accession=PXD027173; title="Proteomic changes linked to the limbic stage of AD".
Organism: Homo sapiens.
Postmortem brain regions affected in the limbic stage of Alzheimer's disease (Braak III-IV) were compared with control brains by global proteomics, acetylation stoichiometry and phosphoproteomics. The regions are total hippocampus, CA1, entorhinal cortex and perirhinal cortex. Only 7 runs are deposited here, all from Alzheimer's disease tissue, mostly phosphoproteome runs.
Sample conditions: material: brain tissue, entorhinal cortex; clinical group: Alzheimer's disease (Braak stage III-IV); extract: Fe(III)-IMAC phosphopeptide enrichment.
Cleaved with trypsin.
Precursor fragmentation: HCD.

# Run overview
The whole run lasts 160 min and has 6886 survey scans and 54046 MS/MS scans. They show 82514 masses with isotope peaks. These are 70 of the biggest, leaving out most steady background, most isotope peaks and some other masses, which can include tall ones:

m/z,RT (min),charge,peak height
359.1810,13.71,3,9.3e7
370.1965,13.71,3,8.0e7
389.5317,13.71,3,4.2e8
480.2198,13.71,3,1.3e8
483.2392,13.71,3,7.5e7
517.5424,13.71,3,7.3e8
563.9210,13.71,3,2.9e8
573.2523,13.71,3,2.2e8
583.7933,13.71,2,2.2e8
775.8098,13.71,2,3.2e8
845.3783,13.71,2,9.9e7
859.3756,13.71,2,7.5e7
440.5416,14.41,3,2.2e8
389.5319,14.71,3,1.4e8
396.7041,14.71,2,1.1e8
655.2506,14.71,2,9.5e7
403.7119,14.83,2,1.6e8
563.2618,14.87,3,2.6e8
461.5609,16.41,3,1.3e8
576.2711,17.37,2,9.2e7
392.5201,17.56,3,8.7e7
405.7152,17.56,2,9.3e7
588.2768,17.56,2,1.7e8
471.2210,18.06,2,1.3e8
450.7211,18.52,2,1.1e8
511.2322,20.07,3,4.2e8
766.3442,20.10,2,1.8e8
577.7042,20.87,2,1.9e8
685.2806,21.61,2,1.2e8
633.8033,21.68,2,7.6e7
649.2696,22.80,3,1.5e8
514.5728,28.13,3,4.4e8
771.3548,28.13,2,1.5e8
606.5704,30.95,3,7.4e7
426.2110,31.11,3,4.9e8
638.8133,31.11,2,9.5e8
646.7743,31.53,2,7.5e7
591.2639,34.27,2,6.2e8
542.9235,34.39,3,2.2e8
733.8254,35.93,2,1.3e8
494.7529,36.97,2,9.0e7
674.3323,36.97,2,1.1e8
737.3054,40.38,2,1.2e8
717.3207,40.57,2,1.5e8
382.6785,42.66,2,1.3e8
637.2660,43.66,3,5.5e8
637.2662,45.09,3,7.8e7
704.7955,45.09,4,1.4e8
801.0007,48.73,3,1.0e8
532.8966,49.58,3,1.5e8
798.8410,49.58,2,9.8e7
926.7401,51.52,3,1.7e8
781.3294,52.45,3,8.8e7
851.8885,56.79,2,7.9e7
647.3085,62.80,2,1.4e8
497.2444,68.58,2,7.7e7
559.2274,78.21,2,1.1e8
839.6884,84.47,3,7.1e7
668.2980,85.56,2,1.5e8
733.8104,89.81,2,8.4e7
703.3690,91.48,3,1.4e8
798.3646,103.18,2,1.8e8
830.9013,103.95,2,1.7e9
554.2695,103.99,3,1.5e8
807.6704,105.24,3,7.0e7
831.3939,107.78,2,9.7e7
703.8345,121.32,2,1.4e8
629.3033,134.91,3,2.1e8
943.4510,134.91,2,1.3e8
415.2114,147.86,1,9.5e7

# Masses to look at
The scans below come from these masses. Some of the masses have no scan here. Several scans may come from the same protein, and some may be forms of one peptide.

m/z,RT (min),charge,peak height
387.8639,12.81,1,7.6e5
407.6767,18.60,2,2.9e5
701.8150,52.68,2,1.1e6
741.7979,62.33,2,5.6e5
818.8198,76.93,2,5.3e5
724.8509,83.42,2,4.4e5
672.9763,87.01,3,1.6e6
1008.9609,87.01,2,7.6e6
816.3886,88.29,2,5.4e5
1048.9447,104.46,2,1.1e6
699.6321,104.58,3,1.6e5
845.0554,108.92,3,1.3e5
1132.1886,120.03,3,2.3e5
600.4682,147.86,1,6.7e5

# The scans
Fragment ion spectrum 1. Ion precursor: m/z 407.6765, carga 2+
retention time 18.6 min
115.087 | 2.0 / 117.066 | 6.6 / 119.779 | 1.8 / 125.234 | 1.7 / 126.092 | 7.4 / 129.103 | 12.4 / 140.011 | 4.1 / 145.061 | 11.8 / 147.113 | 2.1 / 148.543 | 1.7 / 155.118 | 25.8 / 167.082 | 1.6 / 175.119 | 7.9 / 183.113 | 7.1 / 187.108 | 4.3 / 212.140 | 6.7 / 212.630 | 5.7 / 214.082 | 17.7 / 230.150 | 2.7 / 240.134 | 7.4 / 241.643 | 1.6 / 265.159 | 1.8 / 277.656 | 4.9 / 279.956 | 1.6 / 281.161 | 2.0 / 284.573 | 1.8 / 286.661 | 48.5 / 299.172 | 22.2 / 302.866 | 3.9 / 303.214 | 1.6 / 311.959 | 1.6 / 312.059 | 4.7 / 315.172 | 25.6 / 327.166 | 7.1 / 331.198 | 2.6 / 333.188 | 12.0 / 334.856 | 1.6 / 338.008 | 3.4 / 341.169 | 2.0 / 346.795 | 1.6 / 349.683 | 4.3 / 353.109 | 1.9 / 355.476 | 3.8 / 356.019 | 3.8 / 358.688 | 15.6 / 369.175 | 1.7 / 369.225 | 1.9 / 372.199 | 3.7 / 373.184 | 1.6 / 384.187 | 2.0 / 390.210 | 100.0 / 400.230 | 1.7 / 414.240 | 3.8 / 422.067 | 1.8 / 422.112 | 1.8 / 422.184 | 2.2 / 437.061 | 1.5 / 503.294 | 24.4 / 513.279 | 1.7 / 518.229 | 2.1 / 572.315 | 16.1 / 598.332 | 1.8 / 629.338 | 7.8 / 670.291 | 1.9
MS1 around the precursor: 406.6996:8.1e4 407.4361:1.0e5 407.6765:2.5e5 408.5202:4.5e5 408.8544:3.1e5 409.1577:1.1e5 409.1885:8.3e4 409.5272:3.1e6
Peptide matches:
* SGS[+79.9663]LGSAR (99%)
From: DENN domain-containing protein 4B (DENND4B, O75064)
Assigned peaks: 117.066 [a2], 145.061 [b2], 175.119 [y1], 214.082 [b3-H3PO4], 286.661 [y6-H3PO4(2+)], 312.059 [b3], 327.166 [b4-H3PO4], 333.188 [y3], 358.688 [p-H3PO4(2+)], 372.199 [y4-H2O], 373.184 [y4-NH3], 384.187 [b5-H3PO4], 390.210 [y4], 503.294 [y5], 572.315 [y6-H3PO4], 629.338 [y7-H3PO4], 670.291 [y6]

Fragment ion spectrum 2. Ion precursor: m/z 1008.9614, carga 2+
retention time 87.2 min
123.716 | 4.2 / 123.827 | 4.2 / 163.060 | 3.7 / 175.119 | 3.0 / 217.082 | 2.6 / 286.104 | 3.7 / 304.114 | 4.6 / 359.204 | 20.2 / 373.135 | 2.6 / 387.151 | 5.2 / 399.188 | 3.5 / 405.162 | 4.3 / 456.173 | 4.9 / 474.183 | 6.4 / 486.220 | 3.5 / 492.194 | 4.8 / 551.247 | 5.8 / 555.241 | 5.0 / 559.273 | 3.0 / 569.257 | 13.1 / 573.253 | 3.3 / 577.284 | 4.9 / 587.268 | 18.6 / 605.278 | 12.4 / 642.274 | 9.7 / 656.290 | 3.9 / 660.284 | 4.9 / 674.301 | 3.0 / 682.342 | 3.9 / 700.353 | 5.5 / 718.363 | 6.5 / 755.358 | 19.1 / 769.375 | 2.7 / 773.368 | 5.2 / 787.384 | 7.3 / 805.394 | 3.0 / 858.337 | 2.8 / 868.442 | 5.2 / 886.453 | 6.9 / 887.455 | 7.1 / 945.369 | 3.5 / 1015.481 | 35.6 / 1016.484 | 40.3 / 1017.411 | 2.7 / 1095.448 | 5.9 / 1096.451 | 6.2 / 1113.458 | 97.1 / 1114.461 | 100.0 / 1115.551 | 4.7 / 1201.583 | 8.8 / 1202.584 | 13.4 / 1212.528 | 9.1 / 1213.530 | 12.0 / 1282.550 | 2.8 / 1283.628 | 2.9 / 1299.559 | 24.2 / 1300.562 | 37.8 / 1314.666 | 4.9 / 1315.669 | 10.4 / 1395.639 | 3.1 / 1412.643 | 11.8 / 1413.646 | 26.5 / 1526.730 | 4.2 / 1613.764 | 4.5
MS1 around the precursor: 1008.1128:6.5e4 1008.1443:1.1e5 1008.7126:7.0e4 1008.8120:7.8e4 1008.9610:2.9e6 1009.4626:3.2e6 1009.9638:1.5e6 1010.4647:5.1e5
Peptide matches:
* TSSESIISVPASSTSGS[+79.9663]PSR (70%)
* TSSESIISVPASSTS[+79.9663]GSPSR (15%)
* TSSESIISVPASS[+79.9663]TSGSPSR (10%)
* TSSESIISVPASST[+79.9663]SGSPSR (5%)
The site of the modification is ambiguous.
From: Actin-binding LIM protein 2 (ABLIM2, Q6H8Q1)
Assigned peaks for the leading candidate: 175.119 [y1], 217.082 [int SE], 286.104 [int SSE-H2O], 304.114 [int SSE], 359.204 [y3], 387.151 [b4-H2O], 405.162 [b4], 474.183 [b5-H2O], 492.194 [b5], 577.284 [a6], 587.268 [b6-H2O], 605.278 [b6], 700.353 [b7-H2O], 718.363 [b7], 787.384 [b8-H2O], 805.394 [b8], 858.337 [y8], 886.453 [b9-H2O], 887.455 [b9-H2O M+1], 945.369 [y9], 1015.481 [y11-H3PO4], 1016.484 [y11-H3PO4 M+1], 1095.448 [y11-H2O], 1096.451 [y11-H2O M+1], 1113.458 [y11], 1114.461 [y11 M+1], 1201.583 [y13-H3PO4], 1212.528 [y12], 1213.530 [y12 M+1], 1299.559 [y13], 1300.562 [y13 M+1], 1314.666 [y14-H3PO4], 1412.643 [y14]

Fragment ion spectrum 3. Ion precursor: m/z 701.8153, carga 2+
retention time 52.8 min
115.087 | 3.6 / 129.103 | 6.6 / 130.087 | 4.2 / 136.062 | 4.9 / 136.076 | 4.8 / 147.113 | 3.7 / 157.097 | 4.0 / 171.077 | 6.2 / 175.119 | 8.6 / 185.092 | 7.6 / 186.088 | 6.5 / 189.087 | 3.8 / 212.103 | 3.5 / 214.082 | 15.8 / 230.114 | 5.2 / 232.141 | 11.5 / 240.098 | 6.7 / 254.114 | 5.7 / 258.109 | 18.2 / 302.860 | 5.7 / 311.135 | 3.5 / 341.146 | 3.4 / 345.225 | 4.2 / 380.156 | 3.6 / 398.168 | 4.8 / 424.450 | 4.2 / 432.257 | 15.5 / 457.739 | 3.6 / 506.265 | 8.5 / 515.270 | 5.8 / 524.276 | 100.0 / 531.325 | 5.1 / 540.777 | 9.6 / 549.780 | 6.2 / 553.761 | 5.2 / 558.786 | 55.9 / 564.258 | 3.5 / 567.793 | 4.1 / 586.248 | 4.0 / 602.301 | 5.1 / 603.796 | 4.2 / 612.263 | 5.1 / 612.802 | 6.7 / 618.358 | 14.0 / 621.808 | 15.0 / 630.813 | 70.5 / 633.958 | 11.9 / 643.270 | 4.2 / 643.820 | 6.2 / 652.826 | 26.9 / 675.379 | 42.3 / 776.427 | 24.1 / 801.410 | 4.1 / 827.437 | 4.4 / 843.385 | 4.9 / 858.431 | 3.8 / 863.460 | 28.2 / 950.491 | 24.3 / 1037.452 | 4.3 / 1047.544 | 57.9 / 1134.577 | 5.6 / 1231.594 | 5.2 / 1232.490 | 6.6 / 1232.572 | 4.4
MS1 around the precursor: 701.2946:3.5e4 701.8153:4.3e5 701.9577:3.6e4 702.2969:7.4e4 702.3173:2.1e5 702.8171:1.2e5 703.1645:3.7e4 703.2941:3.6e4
Peptide matches:
* TSS[+79.9663]PSSTGSVSLGR (70%)
* TS[+79.9663]SPSSTGSVSLGR (20%)
* T[+79.9663]SSPSSTGSVSLGR (5%)
The site of the modification is ambiguous.
From: Actin-binding LIM protein 2 (ABLIM2, Q6H8Q1)
Assigned peaks for the leading candidate: 157.097 [int PS-CO], 171.077 [b2-H2O], 175.119 [y1], 185.092 [int PS], 189.087 [b2], 232.141 [y2], 258.109 [b3-H3PO4], 345.225 [y3], 432.257 [y4], 515.270 [y11-H2O(2+)], 524.276 [y11(2+)], 531.325 [y5], 558.786 [y12-H3PO4(2+)], 602.301 [y13-H3PO4(2+)], 618.358 [y6], 652.826 [p-H3PO4(2+)], 675.379 [y7], 776.427 [y8], 863.460 [y9], 950.491 [y10], 1047.544 [y11]

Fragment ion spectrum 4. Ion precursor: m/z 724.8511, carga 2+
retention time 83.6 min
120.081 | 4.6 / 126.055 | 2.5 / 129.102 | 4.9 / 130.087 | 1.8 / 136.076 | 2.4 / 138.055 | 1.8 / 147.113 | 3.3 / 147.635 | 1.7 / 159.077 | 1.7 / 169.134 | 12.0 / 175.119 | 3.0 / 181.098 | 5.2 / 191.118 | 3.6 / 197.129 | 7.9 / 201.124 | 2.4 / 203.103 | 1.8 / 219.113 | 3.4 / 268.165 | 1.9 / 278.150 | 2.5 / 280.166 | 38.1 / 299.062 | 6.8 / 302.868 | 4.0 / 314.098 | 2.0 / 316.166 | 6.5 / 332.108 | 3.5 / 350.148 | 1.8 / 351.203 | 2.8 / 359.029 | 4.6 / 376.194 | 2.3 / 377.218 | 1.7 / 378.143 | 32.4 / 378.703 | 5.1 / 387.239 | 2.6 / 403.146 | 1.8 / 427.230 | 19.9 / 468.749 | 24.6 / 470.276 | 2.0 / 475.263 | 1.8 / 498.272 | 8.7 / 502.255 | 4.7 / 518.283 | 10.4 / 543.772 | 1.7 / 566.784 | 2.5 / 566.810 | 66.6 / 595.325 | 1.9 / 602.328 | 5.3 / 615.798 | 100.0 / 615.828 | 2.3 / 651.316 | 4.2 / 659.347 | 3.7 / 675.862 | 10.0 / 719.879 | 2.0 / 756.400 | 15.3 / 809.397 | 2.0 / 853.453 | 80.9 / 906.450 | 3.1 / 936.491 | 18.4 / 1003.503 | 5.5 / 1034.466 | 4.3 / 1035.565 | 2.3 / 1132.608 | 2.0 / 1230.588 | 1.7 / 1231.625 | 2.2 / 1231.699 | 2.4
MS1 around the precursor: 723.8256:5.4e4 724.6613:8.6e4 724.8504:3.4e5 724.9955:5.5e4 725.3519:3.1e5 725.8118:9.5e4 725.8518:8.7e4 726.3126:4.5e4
Peptide matches:
* FAPVT[+79.9663]PPPSVGGSR (99%)
From: F-box/LRR-repeat protein 20 (FBXL20, Q96IG2)
Assigned peaks: 120.081 [Imm-F], 169.134 [int PV-CO], 175.119 [y1], 191.118 [a2], 197.129 [int PV], 219.113 [b2], 268.165 [int APV], 316.166 [b3], 376.194 [y4], 378.143 [int PVT[+79.9663]], 378.703 [y8(2+)], 427.230 [y9(2+)], 468.749 [y10-H3PO4(2+)], 475.263 [y5], 498.272 [b5-H3PO4], 518.283 [y11-H3PO4(2+)], 566.810 [y12-H3PO4(2+)], 595.325 [b6-H3PO4], 602.328 [y13-H3PO4(2+)], 615.798 [y12(2+)], 651.316 [y13(2+)], 659.347 [y7], 675.862 [p-H3PO4(2+)], 756.400 [y8], 853.453 [y9], 936.491 [y10-H3PO4], 1034.466 [y10], 1035.565 [y11-H3PO4], 1132.608 [y12-H3PO4], 1230.588 [y12]

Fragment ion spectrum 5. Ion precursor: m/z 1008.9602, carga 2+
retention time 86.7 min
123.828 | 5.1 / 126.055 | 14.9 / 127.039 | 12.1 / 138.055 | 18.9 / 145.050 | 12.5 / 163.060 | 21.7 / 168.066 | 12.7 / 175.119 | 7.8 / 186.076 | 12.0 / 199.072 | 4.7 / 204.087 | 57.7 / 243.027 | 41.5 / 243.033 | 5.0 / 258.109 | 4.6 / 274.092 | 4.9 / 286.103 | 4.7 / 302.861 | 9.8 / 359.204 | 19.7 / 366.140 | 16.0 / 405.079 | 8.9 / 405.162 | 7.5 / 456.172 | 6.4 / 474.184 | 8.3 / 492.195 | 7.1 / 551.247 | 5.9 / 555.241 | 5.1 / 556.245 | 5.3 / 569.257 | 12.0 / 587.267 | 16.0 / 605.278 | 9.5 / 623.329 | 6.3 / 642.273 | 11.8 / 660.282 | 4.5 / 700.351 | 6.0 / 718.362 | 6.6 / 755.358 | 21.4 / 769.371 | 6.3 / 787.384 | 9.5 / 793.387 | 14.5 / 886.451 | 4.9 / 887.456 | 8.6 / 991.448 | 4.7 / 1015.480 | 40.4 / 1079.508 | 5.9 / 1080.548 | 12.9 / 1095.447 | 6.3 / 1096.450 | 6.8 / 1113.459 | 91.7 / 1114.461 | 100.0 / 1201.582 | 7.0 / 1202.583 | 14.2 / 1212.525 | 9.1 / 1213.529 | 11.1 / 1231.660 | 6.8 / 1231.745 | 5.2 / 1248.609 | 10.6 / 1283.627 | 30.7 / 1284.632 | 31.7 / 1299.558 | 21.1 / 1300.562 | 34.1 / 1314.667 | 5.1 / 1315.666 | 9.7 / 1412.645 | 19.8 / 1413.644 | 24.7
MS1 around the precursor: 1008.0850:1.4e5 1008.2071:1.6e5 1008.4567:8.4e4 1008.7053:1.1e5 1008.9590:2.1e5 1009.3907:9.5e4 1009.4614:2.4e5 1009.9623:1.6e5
Peptide matches:
* TSSESIISVPASSTSGS[+79.9663]PSR (50%)
* TSSESIISVPASS[+79.9663]TSGSPSR (15%)
* TSSESIISVPASSTS[+79.9663]GSPSR (10%)
* TSSESIISVPAS[+79.9663]STSGSPSR (10%)
* something else (15%)
The site of the modification is ambiguous.
From: Actin-binding LIM protein 2 (ABLIM2, Q6H8Q1), if the peptide is right
Assigned peaks for the leading candidate: 175.119 [y1], 258.109 [b3-H2O], 359.204 [y3], 405.162 [b4], 474.184 [b5-H2O], 492.195 [b5], 587.267 [b6-H2O], 605.278 [b6], 700.351 [b7-H2O], 718.362 [b7], 787.384 [b8-H2O], 886.451 [b9-H2O], 1015.480 [y11-H3PO4], 1095.447 [y11-H2O], 1096.450 [y11-H2O M+1], 1113.459 [y11], 1114.461 [y11 M+1], 1201.582 [y13-H3PO4], 1212.525 [y12], 1213.529 [y12 M+1], 1299.558 [y13], 1314.667 [y14-H3PO4], 1412.645 [y14], 1413.644 [y14 M+1]

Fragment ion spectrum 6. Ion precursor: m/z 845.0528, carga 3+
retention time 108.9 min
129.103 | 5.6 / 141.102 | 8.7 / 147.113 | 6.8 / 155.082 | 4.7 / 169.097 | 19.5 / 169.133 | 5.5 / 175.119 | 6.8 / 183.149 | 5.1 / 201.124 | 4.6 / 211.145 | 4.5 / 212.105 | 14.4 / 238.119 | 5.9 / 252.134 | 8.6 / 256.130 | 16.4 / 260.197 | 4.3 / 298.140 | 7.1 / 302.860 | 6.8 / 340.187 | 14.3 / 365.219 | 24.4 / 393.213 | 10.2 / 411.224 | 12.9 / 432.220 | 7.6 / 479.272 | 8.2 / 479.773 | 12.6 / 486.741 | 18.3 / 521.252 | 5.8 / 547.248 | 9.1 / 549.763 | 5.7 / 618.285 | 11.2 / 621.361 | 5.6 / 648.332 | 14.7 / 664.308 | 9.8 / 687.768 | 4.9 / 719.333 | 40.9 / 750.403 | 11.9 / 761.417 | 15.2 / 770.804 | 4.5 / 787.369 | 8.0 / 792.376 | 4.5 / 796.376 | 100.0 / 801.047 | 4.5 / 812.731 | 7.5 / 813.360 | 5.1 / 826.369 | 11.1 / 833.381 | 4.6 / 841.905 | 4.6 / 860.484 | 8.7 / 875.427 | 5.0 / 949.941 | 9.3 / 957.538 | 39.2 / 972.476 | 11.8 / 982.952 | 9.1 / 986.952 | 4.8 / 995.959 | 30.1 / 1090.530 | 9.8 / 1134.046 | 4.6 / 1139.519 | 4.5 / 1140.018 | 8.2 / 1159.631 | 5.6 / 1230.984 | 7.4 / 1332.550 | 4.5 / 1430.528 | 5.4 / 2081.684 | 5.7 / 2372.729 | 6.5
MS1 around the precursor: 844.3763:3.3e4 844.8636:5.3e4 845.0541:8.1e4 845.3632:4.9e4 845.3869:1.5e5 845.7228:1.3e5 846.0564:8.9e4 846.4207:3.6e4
Peptide matches: no peptide assigned

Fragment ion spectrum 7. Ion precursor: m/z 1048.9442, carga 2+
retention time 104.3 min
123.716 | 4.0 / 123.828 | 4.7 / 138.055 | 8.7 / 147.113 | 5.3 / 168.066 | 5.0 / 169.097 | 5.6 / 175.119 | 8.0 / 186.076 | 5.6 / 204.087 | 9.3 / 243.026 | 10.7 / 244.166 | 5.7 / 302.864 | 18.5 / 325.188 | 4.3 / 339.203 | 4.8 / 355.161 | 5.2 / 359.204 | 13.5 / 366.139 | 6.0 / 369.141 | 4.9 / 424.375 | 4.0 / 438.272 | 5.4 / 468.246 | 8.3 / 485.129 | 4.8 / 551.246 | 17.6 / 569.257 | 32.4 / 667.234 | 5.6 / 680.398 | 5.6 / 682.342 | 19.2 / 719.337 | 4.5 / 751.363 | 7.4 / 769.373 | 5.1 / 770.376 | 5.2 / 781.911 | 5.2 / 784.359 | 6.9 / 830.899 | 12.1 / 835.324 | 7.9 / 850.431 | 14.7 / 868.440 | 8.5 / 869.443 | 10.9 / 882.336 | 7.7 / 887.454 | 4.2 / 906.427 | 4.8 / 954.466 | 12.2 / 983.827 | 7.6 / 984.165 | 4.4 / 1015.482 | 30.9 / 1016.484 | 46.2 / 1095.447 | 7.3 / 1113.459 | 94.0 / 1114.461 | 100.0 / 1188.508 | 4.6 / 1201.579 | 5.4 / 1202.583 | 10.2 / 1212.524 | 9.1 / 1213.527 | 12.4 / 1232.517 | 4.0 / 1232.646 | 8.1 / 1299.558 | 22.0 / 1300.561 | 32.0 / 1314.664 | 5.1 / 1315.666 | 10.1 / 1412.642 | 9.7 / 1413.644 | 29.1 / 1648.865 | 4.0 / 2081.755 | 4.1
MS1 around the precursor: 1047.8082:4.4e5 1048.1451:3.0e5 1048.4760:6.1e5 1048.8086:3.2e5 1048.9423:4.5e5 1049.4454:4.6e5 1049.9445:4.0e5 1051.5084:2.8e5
Peptide matches:
* T[+79.9663]SSESIISVPASSTSGS[+79.9663]PSR (20%)
* TS[+79.9663]SESIISVPASSTSGS[+79.9663]PSR (20%)
* TSS[+79.9663]ESIISVPASSTSGS[+79.9663]PSR (10%)
* something else (50%)
The site of the modification is ambiguous.
From: Actin-binding LIM protein 2 (ABLIM2, Q6H8Q1), if the peptide is right
Assigned peaks for the leading candidate: 175.119 [y1], 359.204 [y3], 485.129 [b4], 667.234 [b6-H2O], 1015.482 [y11-H3PO4], 1095.447 [y11-H2O], 1113.459 [y11], 1114.461 [y11 M+1], 1201.579 [y13-H3PO4], 1212.524 [y12], 1213.527 [y12 M+1], 1299.558 [y13], 1300.561 [y13 M+1], 1314.664 [y14-H3PO4], 1412.642 [y14]

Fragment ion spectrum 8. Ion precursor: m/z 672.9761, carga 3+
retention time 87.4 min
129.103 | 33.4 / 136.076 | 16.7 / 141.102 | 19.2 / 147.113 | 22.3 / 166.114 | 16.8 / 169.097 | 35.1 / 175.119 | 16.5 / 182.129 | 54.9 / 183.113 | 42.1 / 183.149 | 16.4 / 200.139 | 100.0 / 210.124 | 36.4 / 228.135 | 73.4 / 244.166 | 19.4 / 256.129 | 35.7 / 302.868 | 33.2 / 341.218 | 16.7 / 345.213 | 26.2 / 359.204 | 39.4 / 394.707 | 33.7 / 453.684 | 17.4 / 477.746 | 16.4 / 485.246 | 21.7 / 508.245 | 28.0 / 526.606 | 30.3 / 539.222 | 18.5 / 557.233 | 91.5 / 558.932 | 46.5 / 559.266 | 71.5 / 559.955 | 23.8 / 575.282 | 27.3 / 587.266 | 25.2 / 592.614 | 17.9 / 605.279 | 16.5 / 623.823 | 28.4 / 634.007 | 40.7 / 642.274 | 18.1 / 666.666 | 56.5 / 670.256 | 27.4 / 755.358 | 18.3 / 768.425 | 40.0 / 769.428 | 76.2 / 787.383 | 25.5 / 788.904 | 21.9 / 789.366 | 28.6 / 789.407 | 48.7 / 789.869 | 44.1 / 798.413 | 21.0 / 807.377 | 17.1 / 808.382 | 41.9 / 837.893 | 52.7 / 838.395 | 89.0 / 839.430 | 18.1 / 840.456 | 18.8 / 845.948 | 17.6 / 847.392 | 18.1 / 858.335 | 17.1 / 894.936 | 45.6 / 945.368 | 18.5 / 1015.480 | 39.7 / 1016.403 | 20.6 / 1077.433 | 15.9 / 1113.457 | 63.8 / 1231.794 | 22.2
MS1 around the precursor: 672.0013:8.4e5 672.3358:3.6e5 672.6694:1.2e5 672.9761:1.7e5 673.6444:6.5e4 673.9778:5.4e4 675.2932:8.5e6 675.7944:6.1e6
Peptide matches:
* TSSESIISVPASSTSGS[+79.9663]PSR (85%)
* something else (15%)
From: Actin-binding LIM protein 2 (ABLIM2, Q6H8Q1)
Assigned peaks: 175.119 [y1], 256.129 [int PAS], 359.204 [y3], 485.246 [y5-H3PO4], 508.245 [y11-H3PO4(2+)], 557.233 [y11(2+)], 587.266 [b6-H2O], 605.279 [b6], 670.256 [y6], 787.383 [b8-H2O], 847.392 [y9-H3PO4], 858.335 [y8], 945.368 [y9], 1015.480 [y11-H3PO4], 1016.403 [y10], 1113.457 [y11]

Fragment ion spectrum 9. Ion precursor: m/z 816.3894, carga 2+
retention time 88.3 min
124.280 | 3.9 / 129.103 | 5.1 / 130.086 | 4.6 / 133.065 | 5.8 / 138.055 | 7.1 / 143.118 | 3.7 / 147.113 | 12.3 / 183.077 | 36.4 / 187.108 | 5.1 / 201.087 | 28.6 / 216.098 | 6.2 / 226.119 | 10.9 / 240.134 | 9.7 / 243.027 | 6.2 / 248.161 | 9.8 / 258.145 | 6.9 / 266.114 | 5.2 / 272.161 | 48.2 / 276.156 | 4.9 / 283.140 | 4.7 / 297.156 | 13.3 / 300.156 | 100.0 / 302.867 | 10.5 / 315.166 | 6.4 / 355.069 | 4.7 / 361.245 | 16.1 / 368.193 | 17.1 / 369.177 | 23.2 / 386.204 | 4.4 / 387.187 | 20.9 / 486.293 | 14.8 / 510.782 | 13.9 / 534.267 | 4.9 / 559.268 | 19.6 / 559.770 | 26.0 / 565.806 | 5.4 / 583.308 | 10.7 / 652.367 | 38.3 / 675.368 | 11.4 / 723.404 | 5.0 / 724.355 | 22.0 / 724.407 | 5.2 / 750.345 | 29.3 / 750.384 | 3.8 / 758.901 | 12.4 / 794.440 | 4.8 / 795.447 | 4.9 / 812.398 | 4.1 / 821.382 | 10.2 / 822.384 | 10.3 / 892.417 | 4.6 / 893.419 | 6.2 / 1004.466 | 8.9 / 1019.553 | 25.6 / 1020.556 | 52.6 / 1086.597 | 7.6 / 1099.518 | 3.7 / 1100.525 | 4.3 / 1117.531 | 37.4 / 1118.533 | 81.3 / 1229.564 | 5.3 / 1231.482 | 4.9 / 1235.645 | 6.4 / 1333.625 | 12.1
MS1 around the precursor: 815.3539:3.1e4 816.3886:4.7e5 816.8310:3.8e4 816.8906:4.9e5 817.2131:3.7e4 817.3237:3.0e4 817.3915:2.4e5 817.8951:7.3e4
Peptide matches:
* [+42.0106]-SAVSQPQAAPS[+79.9663]PLEK (99%)
From: Actin-binding LIM protein 2 (ABLIM2, Q6H8Q1)
Assigned peaks: 129.103 [y1-H2O], 130.086 [y1-NH3], 147.113 [y1], 183.077 [b2-H2O], 187.108 [int VS], 201.087 [b2], 216.098 [int SQ], 226.119 [int QP], 240.134 [int AAP], 258.145 [y2-H2O], 272.161 [a3], 276.156 [y2], 297.156 [int PQA], 300.156 [b3], 315.166 [int VSQ], 368.193 [int PQAA], 369.177 [b4-H2O], 386.204 [int AVSQ], 387.187 [b4], 486.293 [y4], 559.268 [y10(2+)], 559.770 [y10(2+) M+1], 652.367 [y6-H3PO4], 723.404 [y7-H3PO4], 750.345 [y6], 794.440 [y8-H3PO4], 795.447 [y8-H3PO4 M+1], 821.382 [y7], 822.384 [y7 M+1], 892.417 [y8], 1019.553 [y10-H3PO4], 1099.518 [y10-H2O], 1100.525 [y10-H2O M+1], 1117.531 [y10]

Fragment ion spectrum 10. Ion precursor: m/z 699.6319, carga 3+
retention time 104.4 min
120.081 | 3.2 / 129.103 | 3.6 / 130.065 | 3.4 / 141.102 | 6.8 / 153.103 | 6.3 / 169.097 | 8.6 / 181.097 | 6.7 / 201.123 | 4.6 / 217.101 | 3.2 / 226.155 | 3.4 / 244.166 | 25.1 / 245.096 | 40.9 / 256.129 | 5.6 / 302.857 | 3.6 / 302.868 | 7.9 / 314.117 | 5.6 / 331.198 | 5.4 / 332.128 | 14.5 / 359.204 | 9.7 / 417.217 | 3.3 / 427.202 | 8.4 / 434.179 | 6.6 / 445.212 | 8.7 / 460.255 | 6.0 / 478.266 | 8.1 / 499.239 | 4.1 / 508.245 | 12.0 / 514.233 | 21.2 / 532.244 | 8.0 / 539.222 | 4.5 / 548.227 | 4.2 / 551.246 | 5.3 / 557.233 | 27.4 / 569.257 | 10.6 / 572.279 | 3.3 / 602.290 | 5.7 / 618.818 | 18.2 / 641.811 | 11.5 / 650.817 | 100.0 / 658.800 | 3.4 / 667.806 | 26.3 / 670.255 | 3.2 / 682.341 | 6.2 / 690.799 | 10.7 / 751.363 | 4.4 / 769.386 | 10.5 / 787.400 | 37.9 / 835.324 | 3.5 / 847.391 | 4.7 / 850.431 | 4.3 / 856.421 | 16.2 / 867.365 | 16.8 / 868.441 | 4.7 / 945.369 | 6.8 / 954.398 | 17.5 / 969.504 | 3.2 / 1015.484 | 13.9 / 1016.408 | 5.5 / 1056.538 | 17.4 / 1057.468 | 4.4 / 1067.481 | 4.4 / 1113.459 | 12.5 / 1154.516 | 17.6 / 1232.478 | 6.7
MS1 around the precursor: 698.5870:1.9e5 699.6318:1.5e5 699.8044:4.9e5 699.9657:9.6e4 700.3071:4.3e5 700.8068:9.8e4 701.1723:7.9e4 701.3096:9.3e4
Peptide matches:
* TSSES[+79.9663]IISVPASSTSGS[+79.9663]PSR (25%)
* TS[+79.9663]SESIISVPASSTSGS[+79.9663]PSR (15%)
* T[+79.9663]SSESIISVPASSTSGS[+79.9663]PSR (10%)
* TSS[+79.9663]ESIISVPASSTSGS[+79.9663]PSR (10%)
* something else (40%)
The site of the modification is ambiguous.
From: Actin-binding LIM protein 2 (ABLIM2, Q6H8Q1), if the peptide is right
Assigned peaks for the leading candidate: 359.204 [y3], 508.245 [y11-H3PO4(2+)], 548.227 [y11-H2O(2+)], 557.233 [y11(2+)], 572.279 [y6-H3PO4], 670.255 [y6], 847.391 [y9-H3PO4], 945.369 [y9], 1015.484 [y11-H3PO4], 1016.408 [y10], 1113.459 [y11]

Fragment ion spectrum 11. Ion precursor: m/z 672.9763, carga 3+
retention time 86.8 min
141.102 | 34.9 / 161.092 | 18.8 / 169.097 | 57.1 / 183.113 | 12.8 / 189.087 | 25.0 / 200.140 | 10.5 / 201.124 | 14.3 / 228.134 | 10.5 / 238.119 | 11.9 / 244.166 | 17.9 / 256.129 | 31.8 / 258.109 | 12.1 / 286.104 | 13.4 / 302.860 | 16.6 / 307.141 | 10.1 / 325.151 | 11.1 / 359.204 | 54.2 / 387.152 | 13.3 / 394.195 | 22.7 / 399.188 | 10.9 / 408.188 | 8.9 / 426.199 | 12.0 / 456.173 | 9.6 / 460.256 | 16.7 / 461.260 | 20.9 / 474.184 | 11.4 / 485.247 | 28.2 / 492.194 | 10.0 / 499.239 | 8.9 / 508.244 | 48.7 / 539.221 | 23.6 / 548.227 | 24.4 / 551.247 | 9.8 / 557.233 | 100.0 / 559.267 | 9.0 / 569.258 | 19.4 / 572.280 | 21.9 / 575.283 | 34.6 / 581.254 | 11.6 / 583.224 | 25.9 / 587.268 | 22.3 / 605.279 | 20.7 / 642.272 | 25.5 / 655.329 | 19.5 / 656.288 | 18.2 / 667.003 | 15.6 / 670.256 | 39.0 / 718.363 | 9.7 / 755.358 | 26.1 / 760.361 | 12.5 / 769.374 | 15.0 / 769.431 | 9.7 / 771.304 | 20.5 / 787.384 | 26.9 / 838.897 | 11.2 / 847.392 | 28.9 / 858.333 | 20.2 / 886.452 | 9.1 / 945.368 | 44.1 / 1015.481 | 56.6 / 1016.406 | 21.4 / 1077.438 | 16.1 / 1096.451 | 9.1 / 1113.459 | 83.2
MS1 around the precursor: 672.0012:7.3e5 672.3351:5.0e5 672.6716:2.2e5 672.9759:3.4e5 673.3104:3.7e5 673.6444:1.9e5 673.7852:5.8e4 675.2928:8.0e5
Same precursor as scan 8. Recurring here: that scan's b6, y3, y6, y8, y9, y10, y11 and y11(2+).
Peptide matches:
* TSSESIISVPASSTSGS[+79.9663]PSR (98%)
From: Actin-binding LIM protein 2 (ABLIM2, Q6H8Q1)
Assigned peaks: 141.102 [int PA-CO], 161.092 [a2], 169.097 [int PA], 183.113 [int SI-H2O], 189.087 [b2], 201.124 [int SI], 238.119 [int PAS-H2O], 256.129 [int PAS], 258.109 [b3-H2O], 359.204 [y3], 387.152 [b4-H2O], 474.184 [b5-H2O], 485.247 [y5-H3PO4], 492.194 [b5], 508.244 [y11-H3PO4(2+)], 548.227 [y11-H2O(2+)], 557.233 [y11(2+)], 572.280 [y6-H3PO4], 583.224 [y5], 587.268 [b6-H2O], 605.279 [b6], 670.256 [y6], 718.363 [b7], 760.361 [y8-H3PO4], 771.304 [y7], 787.384 [b8-H2O], 847.392 [y9-H3PO4], 858.333 [y8], 886.452 [b9-H2O], 945.368 [y9], 1015.481 [y11-H3PO4], 1016.406 [y10], 1113.459 [y11]

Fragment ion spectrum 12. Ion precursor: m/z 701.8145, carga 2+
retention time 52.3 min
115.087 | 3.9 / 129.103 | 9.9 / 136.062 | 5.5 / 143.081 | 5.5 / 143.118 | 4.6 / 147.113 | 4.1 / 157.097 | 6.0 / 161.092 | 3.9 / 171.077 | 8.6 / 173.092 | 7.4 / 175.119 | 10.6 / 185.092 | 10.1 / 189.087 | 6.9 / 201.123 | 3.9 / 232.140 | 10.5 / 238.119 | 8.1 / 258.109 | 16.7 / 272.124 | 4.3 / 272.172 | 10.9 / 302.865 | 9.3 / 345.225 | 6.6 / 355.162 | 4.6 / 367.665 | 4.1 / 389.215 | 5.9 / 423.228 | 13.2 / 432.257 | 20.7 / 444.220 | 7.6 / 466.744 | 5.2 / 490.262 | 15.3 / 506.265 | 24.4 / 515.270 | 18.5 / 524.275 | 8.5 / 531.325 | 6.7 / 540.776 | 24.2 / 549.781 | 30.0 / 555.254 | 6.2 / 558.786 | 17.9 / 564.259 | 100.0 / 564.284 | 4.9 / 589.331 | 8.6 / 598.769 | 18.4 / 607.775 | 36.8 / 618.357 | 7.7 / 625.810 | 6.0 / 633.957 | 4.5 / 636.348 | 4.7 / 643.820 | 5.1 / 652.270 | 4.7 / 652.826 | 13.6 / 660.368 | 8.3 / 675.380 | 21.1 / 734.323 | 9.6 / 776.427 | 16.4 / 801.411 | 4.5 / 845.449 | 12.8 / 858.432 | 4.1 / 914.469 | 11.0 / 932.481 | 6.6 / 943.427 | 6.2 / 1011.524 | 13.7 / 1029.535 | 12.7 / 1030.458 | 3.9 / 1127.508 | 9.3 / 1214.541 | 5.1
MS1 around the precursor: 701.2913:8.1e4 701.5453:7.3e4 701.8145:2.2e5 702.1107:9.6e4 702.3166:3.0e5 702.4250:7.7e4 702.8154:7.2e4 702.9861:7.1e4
Peptide matches:
* TSSPSS[+79.9663]TGSVSLGR (98%)
From: Actin-binding LIM protein 2 (ABLIM2, Q6H8Q1)
Assigned peaks: 157.097 [int SP-CO], 161.092 [a2], 171.077 [b2-H2O], 175.119 [y1], 185.092 [int SP], 189.087 [b2], 201.123 [int SL], 232.140 [y2], 258.109 [b3-H2O], 272.124 [int SSP], 345.225 [y3], 355.162 [b4-H2O], 423.228 [y9-H3PO4(2+)], 432.257 [y4], 466.744 [y10-H3PO4(2+)], 515.270 [y11-H3PO4(2+)], 531.325 [y5], 555.254 [y11-H2O(2+)], 558.786 [y12-H3PO4(2+)], 564.259 [y11(2+)], 598.769 [y12-H2O(2+)], 607.775 [y12(2+)], 618.357 [y6], 652.826 [p-H3PO4(2+)], 675.380 [y7], 776.427 [y8], 845.449 [y9-H3PO4], 932.481 [y10-H3PO4], 943.427 [y9], 1029.535 [y11-H3PO4], 1030.458 [y10], 1127.508 [y11], 1214.541 [y12]

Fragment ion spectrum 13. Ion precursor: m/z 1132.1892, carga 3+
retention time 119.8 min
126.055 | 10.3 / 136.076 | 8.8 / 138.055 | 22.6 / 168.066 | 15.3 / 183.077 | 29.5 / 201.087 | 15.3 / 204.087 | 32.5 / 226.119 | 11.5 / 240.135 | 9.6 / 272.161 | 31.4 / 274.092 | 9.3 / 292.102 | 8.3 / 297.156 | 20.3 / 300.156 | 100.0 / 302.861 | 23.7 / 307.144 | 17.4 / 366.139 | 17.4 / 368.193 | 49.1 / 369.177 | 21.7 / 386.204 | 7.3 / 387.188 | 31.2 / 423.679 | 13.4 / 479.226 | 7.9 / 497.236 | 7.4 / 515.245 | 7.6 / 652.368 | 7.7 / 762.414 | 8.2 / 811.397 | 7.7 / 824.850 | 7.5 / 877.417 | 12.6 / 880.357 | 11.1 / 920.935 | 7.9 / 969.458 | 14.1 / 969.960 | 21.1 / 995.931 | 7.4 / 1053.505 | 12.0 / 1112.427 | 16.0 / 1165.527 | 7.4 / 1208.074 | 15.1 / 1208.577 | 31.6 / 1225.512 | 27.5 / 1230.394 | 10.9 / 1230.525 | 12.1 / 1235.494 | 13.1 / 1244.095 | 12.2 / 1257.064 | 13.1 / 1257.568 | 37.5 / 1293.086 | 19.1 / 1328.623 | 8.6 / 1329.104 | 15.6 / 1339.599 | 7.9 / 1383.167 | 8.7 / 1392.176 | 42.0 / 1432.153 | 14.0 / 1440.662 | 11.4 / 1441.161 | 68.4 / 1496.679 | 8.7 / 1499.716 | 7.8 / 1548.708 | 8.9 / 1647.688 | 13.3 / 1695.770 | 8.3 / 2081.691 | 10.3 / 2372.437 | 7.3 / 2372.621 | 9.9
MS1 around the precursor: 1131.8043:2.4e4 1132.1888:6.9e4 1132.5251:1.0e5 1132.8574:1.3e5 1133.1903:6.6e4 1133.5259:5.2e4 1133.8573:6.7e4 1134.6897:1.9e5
Peptide matches:
* [+42.0106]-SAVSQPQAAPSPLEKS[+79.9663]PSTAILC[+57.0215]NTC[+57.0215]GNVC[+57.0215]K (40%)
* [+42.0106]-SAVSQPQAAPS[+79.9663]PLEKSPSTAILC[+57.0215]NTC[+57.0215]GNVC[+57.0215]K (25%)
* [+42.0106]-SAVSQPQAAPSPLEKSPS[+79.9663]TAILC[+57.0215]NTC[+57.0215]GNVC[+57.0215]K (15%)
* [+42.0106]-SAVSQPQAAPSPLEKSPST[+79.9663]AILC[+57.0215]NTC[+57.0215]GNVC[+57.0215]K (10%)
The site of the modification is ambiguous.
From: Actin-binding LIM protein 2 (ABLIM2, Q6H8Q1)
Assigned peaks for the leading candidate: 183.077 [b2-H2O], 201.087 [b2], 240.135 [int AAP], 272.161 [a3], 297.156 [int PQA], 300.156 [b3], 307.144 [y2], 368.193 [int PQAA], 369.177 [b4-H2O], 386.204 [int AVSQ], 387.188 [b4], 497.236 [b5-H2O], 515.245 [b5], 652.368 [int PSPLEK], 811.397 [b8], 1112.427 [y9], 1208.074 [y22-H3PO4(2+)], 1208.577 [y22-H3PO4(2+) M+1], 1225.512 [y10], 1257.064 [y22(2+)], 1257.568 [y22(2+) M+1], 1432.153 [y26-NH3(2+)], 1440.662 [y26(2+)]

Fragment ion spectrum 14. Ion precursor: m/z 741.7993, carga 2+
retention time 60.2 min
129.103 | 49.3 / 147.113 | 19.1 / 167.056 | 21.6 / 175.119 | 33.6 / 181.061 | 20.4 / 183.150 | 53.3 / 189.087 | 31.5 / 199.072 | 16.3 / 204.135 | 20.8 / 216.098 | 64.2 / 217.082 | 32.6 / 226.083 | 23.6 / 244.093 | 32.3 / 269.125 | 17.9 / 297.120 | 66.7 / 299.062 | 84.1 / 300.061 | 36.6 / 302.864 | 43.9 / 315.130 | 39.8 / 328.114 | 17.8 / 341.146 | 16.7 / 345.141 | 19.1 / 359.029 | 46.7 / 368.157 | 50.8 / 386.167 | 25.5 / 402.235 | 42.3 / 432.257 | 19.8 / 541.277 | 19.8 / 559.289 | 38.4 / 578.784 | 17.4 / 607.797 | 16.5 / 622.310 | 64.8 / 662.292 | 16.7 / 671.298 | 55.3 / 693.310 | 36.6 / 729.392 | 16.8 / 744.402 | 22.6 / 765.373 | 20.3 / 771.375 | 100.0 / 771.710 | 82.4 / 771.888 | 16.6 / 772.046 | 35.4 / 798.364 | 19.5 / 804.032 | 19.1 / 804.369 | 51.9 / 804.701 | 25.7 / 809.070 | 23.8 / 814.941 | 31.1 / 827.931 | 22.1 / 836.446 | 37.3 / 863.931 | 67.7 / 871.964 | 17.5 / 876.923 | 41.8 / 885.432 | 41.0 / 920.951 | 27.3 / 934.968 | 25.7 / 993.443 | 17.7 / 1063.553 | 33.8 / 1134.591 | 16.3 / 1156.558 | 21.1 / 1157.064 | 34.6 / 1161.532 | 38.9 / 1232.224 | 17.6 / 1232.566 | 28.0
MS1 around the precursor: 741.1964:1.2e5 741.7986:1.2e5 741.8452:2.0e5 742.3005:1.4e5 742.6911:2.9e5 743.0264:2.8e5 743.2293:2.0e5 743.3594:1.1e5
Peptide matches:
* TSS[+79.9663]PSS[+79.9663]TGSVSLGR (20%)
* TSS[+79.9663]PSST[+79.9663]GSVSLGR (10%)
* TSS[+79.9663]PS[+79.9663]STGSVSLGR (5%)
* TSS[+79.9663]PSSTGS[+79.9663]VSLGR (5%)
* something else (60%)
The site of the modification is ambiguous.
From: Actin-binding LIM protein 2 (ABLIM2, Q6H8Q1), if the peptide is right
Assigned peaks for the leading candidate: 175.119 [y1], 189.087 [b2], 432.257 [y4]

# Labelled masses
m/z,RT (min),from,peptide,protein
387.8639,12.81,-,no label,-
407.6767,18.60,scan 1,SGS[+79.9663]LGSAR,DENND4B
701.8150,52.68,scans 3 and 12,TSSPSS[+79.9663]TGSVSLGR,ABLIM2
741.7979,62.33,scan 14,TSS[+79.9663]PSS[+79.9663]TGSVSLGR (only a guess),"ABLIM2, if the peptide is right"
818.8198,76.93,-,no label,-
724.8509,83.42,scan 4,FAPVT[+79.9663]PPPSVGGSR,FBXL20
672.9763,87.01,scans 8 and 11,TSSESIISVPASSTSGS[+79.9663]PSR,ABLIM2
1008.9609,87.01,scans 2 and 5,TSSESIISVPASSTSGS[+79.9663]PSR (site uncertain),ABLIM2
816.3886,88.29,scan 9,[+42.0106]-SAVSQPQAAPS[+79.9663]PLEK,ABLIM2
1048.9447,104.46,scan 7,T[+79.9663]SSESIISVPASSTSGS[+79.9663]PSR (only a guess),"ABLIM2, if the peptide is right"
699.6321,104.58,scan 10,TSSES[+79.9663]IISVPASSTSGS[+79.9663]PSR (only a guess),"ABLIM2, if the peptide is right"
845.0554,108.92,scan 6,no label,-
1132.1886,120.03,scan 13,[+42.0106]-SAVSQPQAAPSPLEKS[+79.9663]PSTAILC[+57.0215]NTC[+57.0215]GNVC[+57.0215]K (site uncertain),ABLIM2
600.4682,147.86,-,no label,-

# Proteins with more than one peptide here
- Scans 2, 3, 8, 9, 11, 12 and 13: 4 peptides of Actin-binding LIM protein 2 (ABLIM2, Q6H8Q1). These scans cover residues 2-32, 278-297 and 362-375 of its 611 residues. Scans 5, 7, 10 and 14 may belong here too.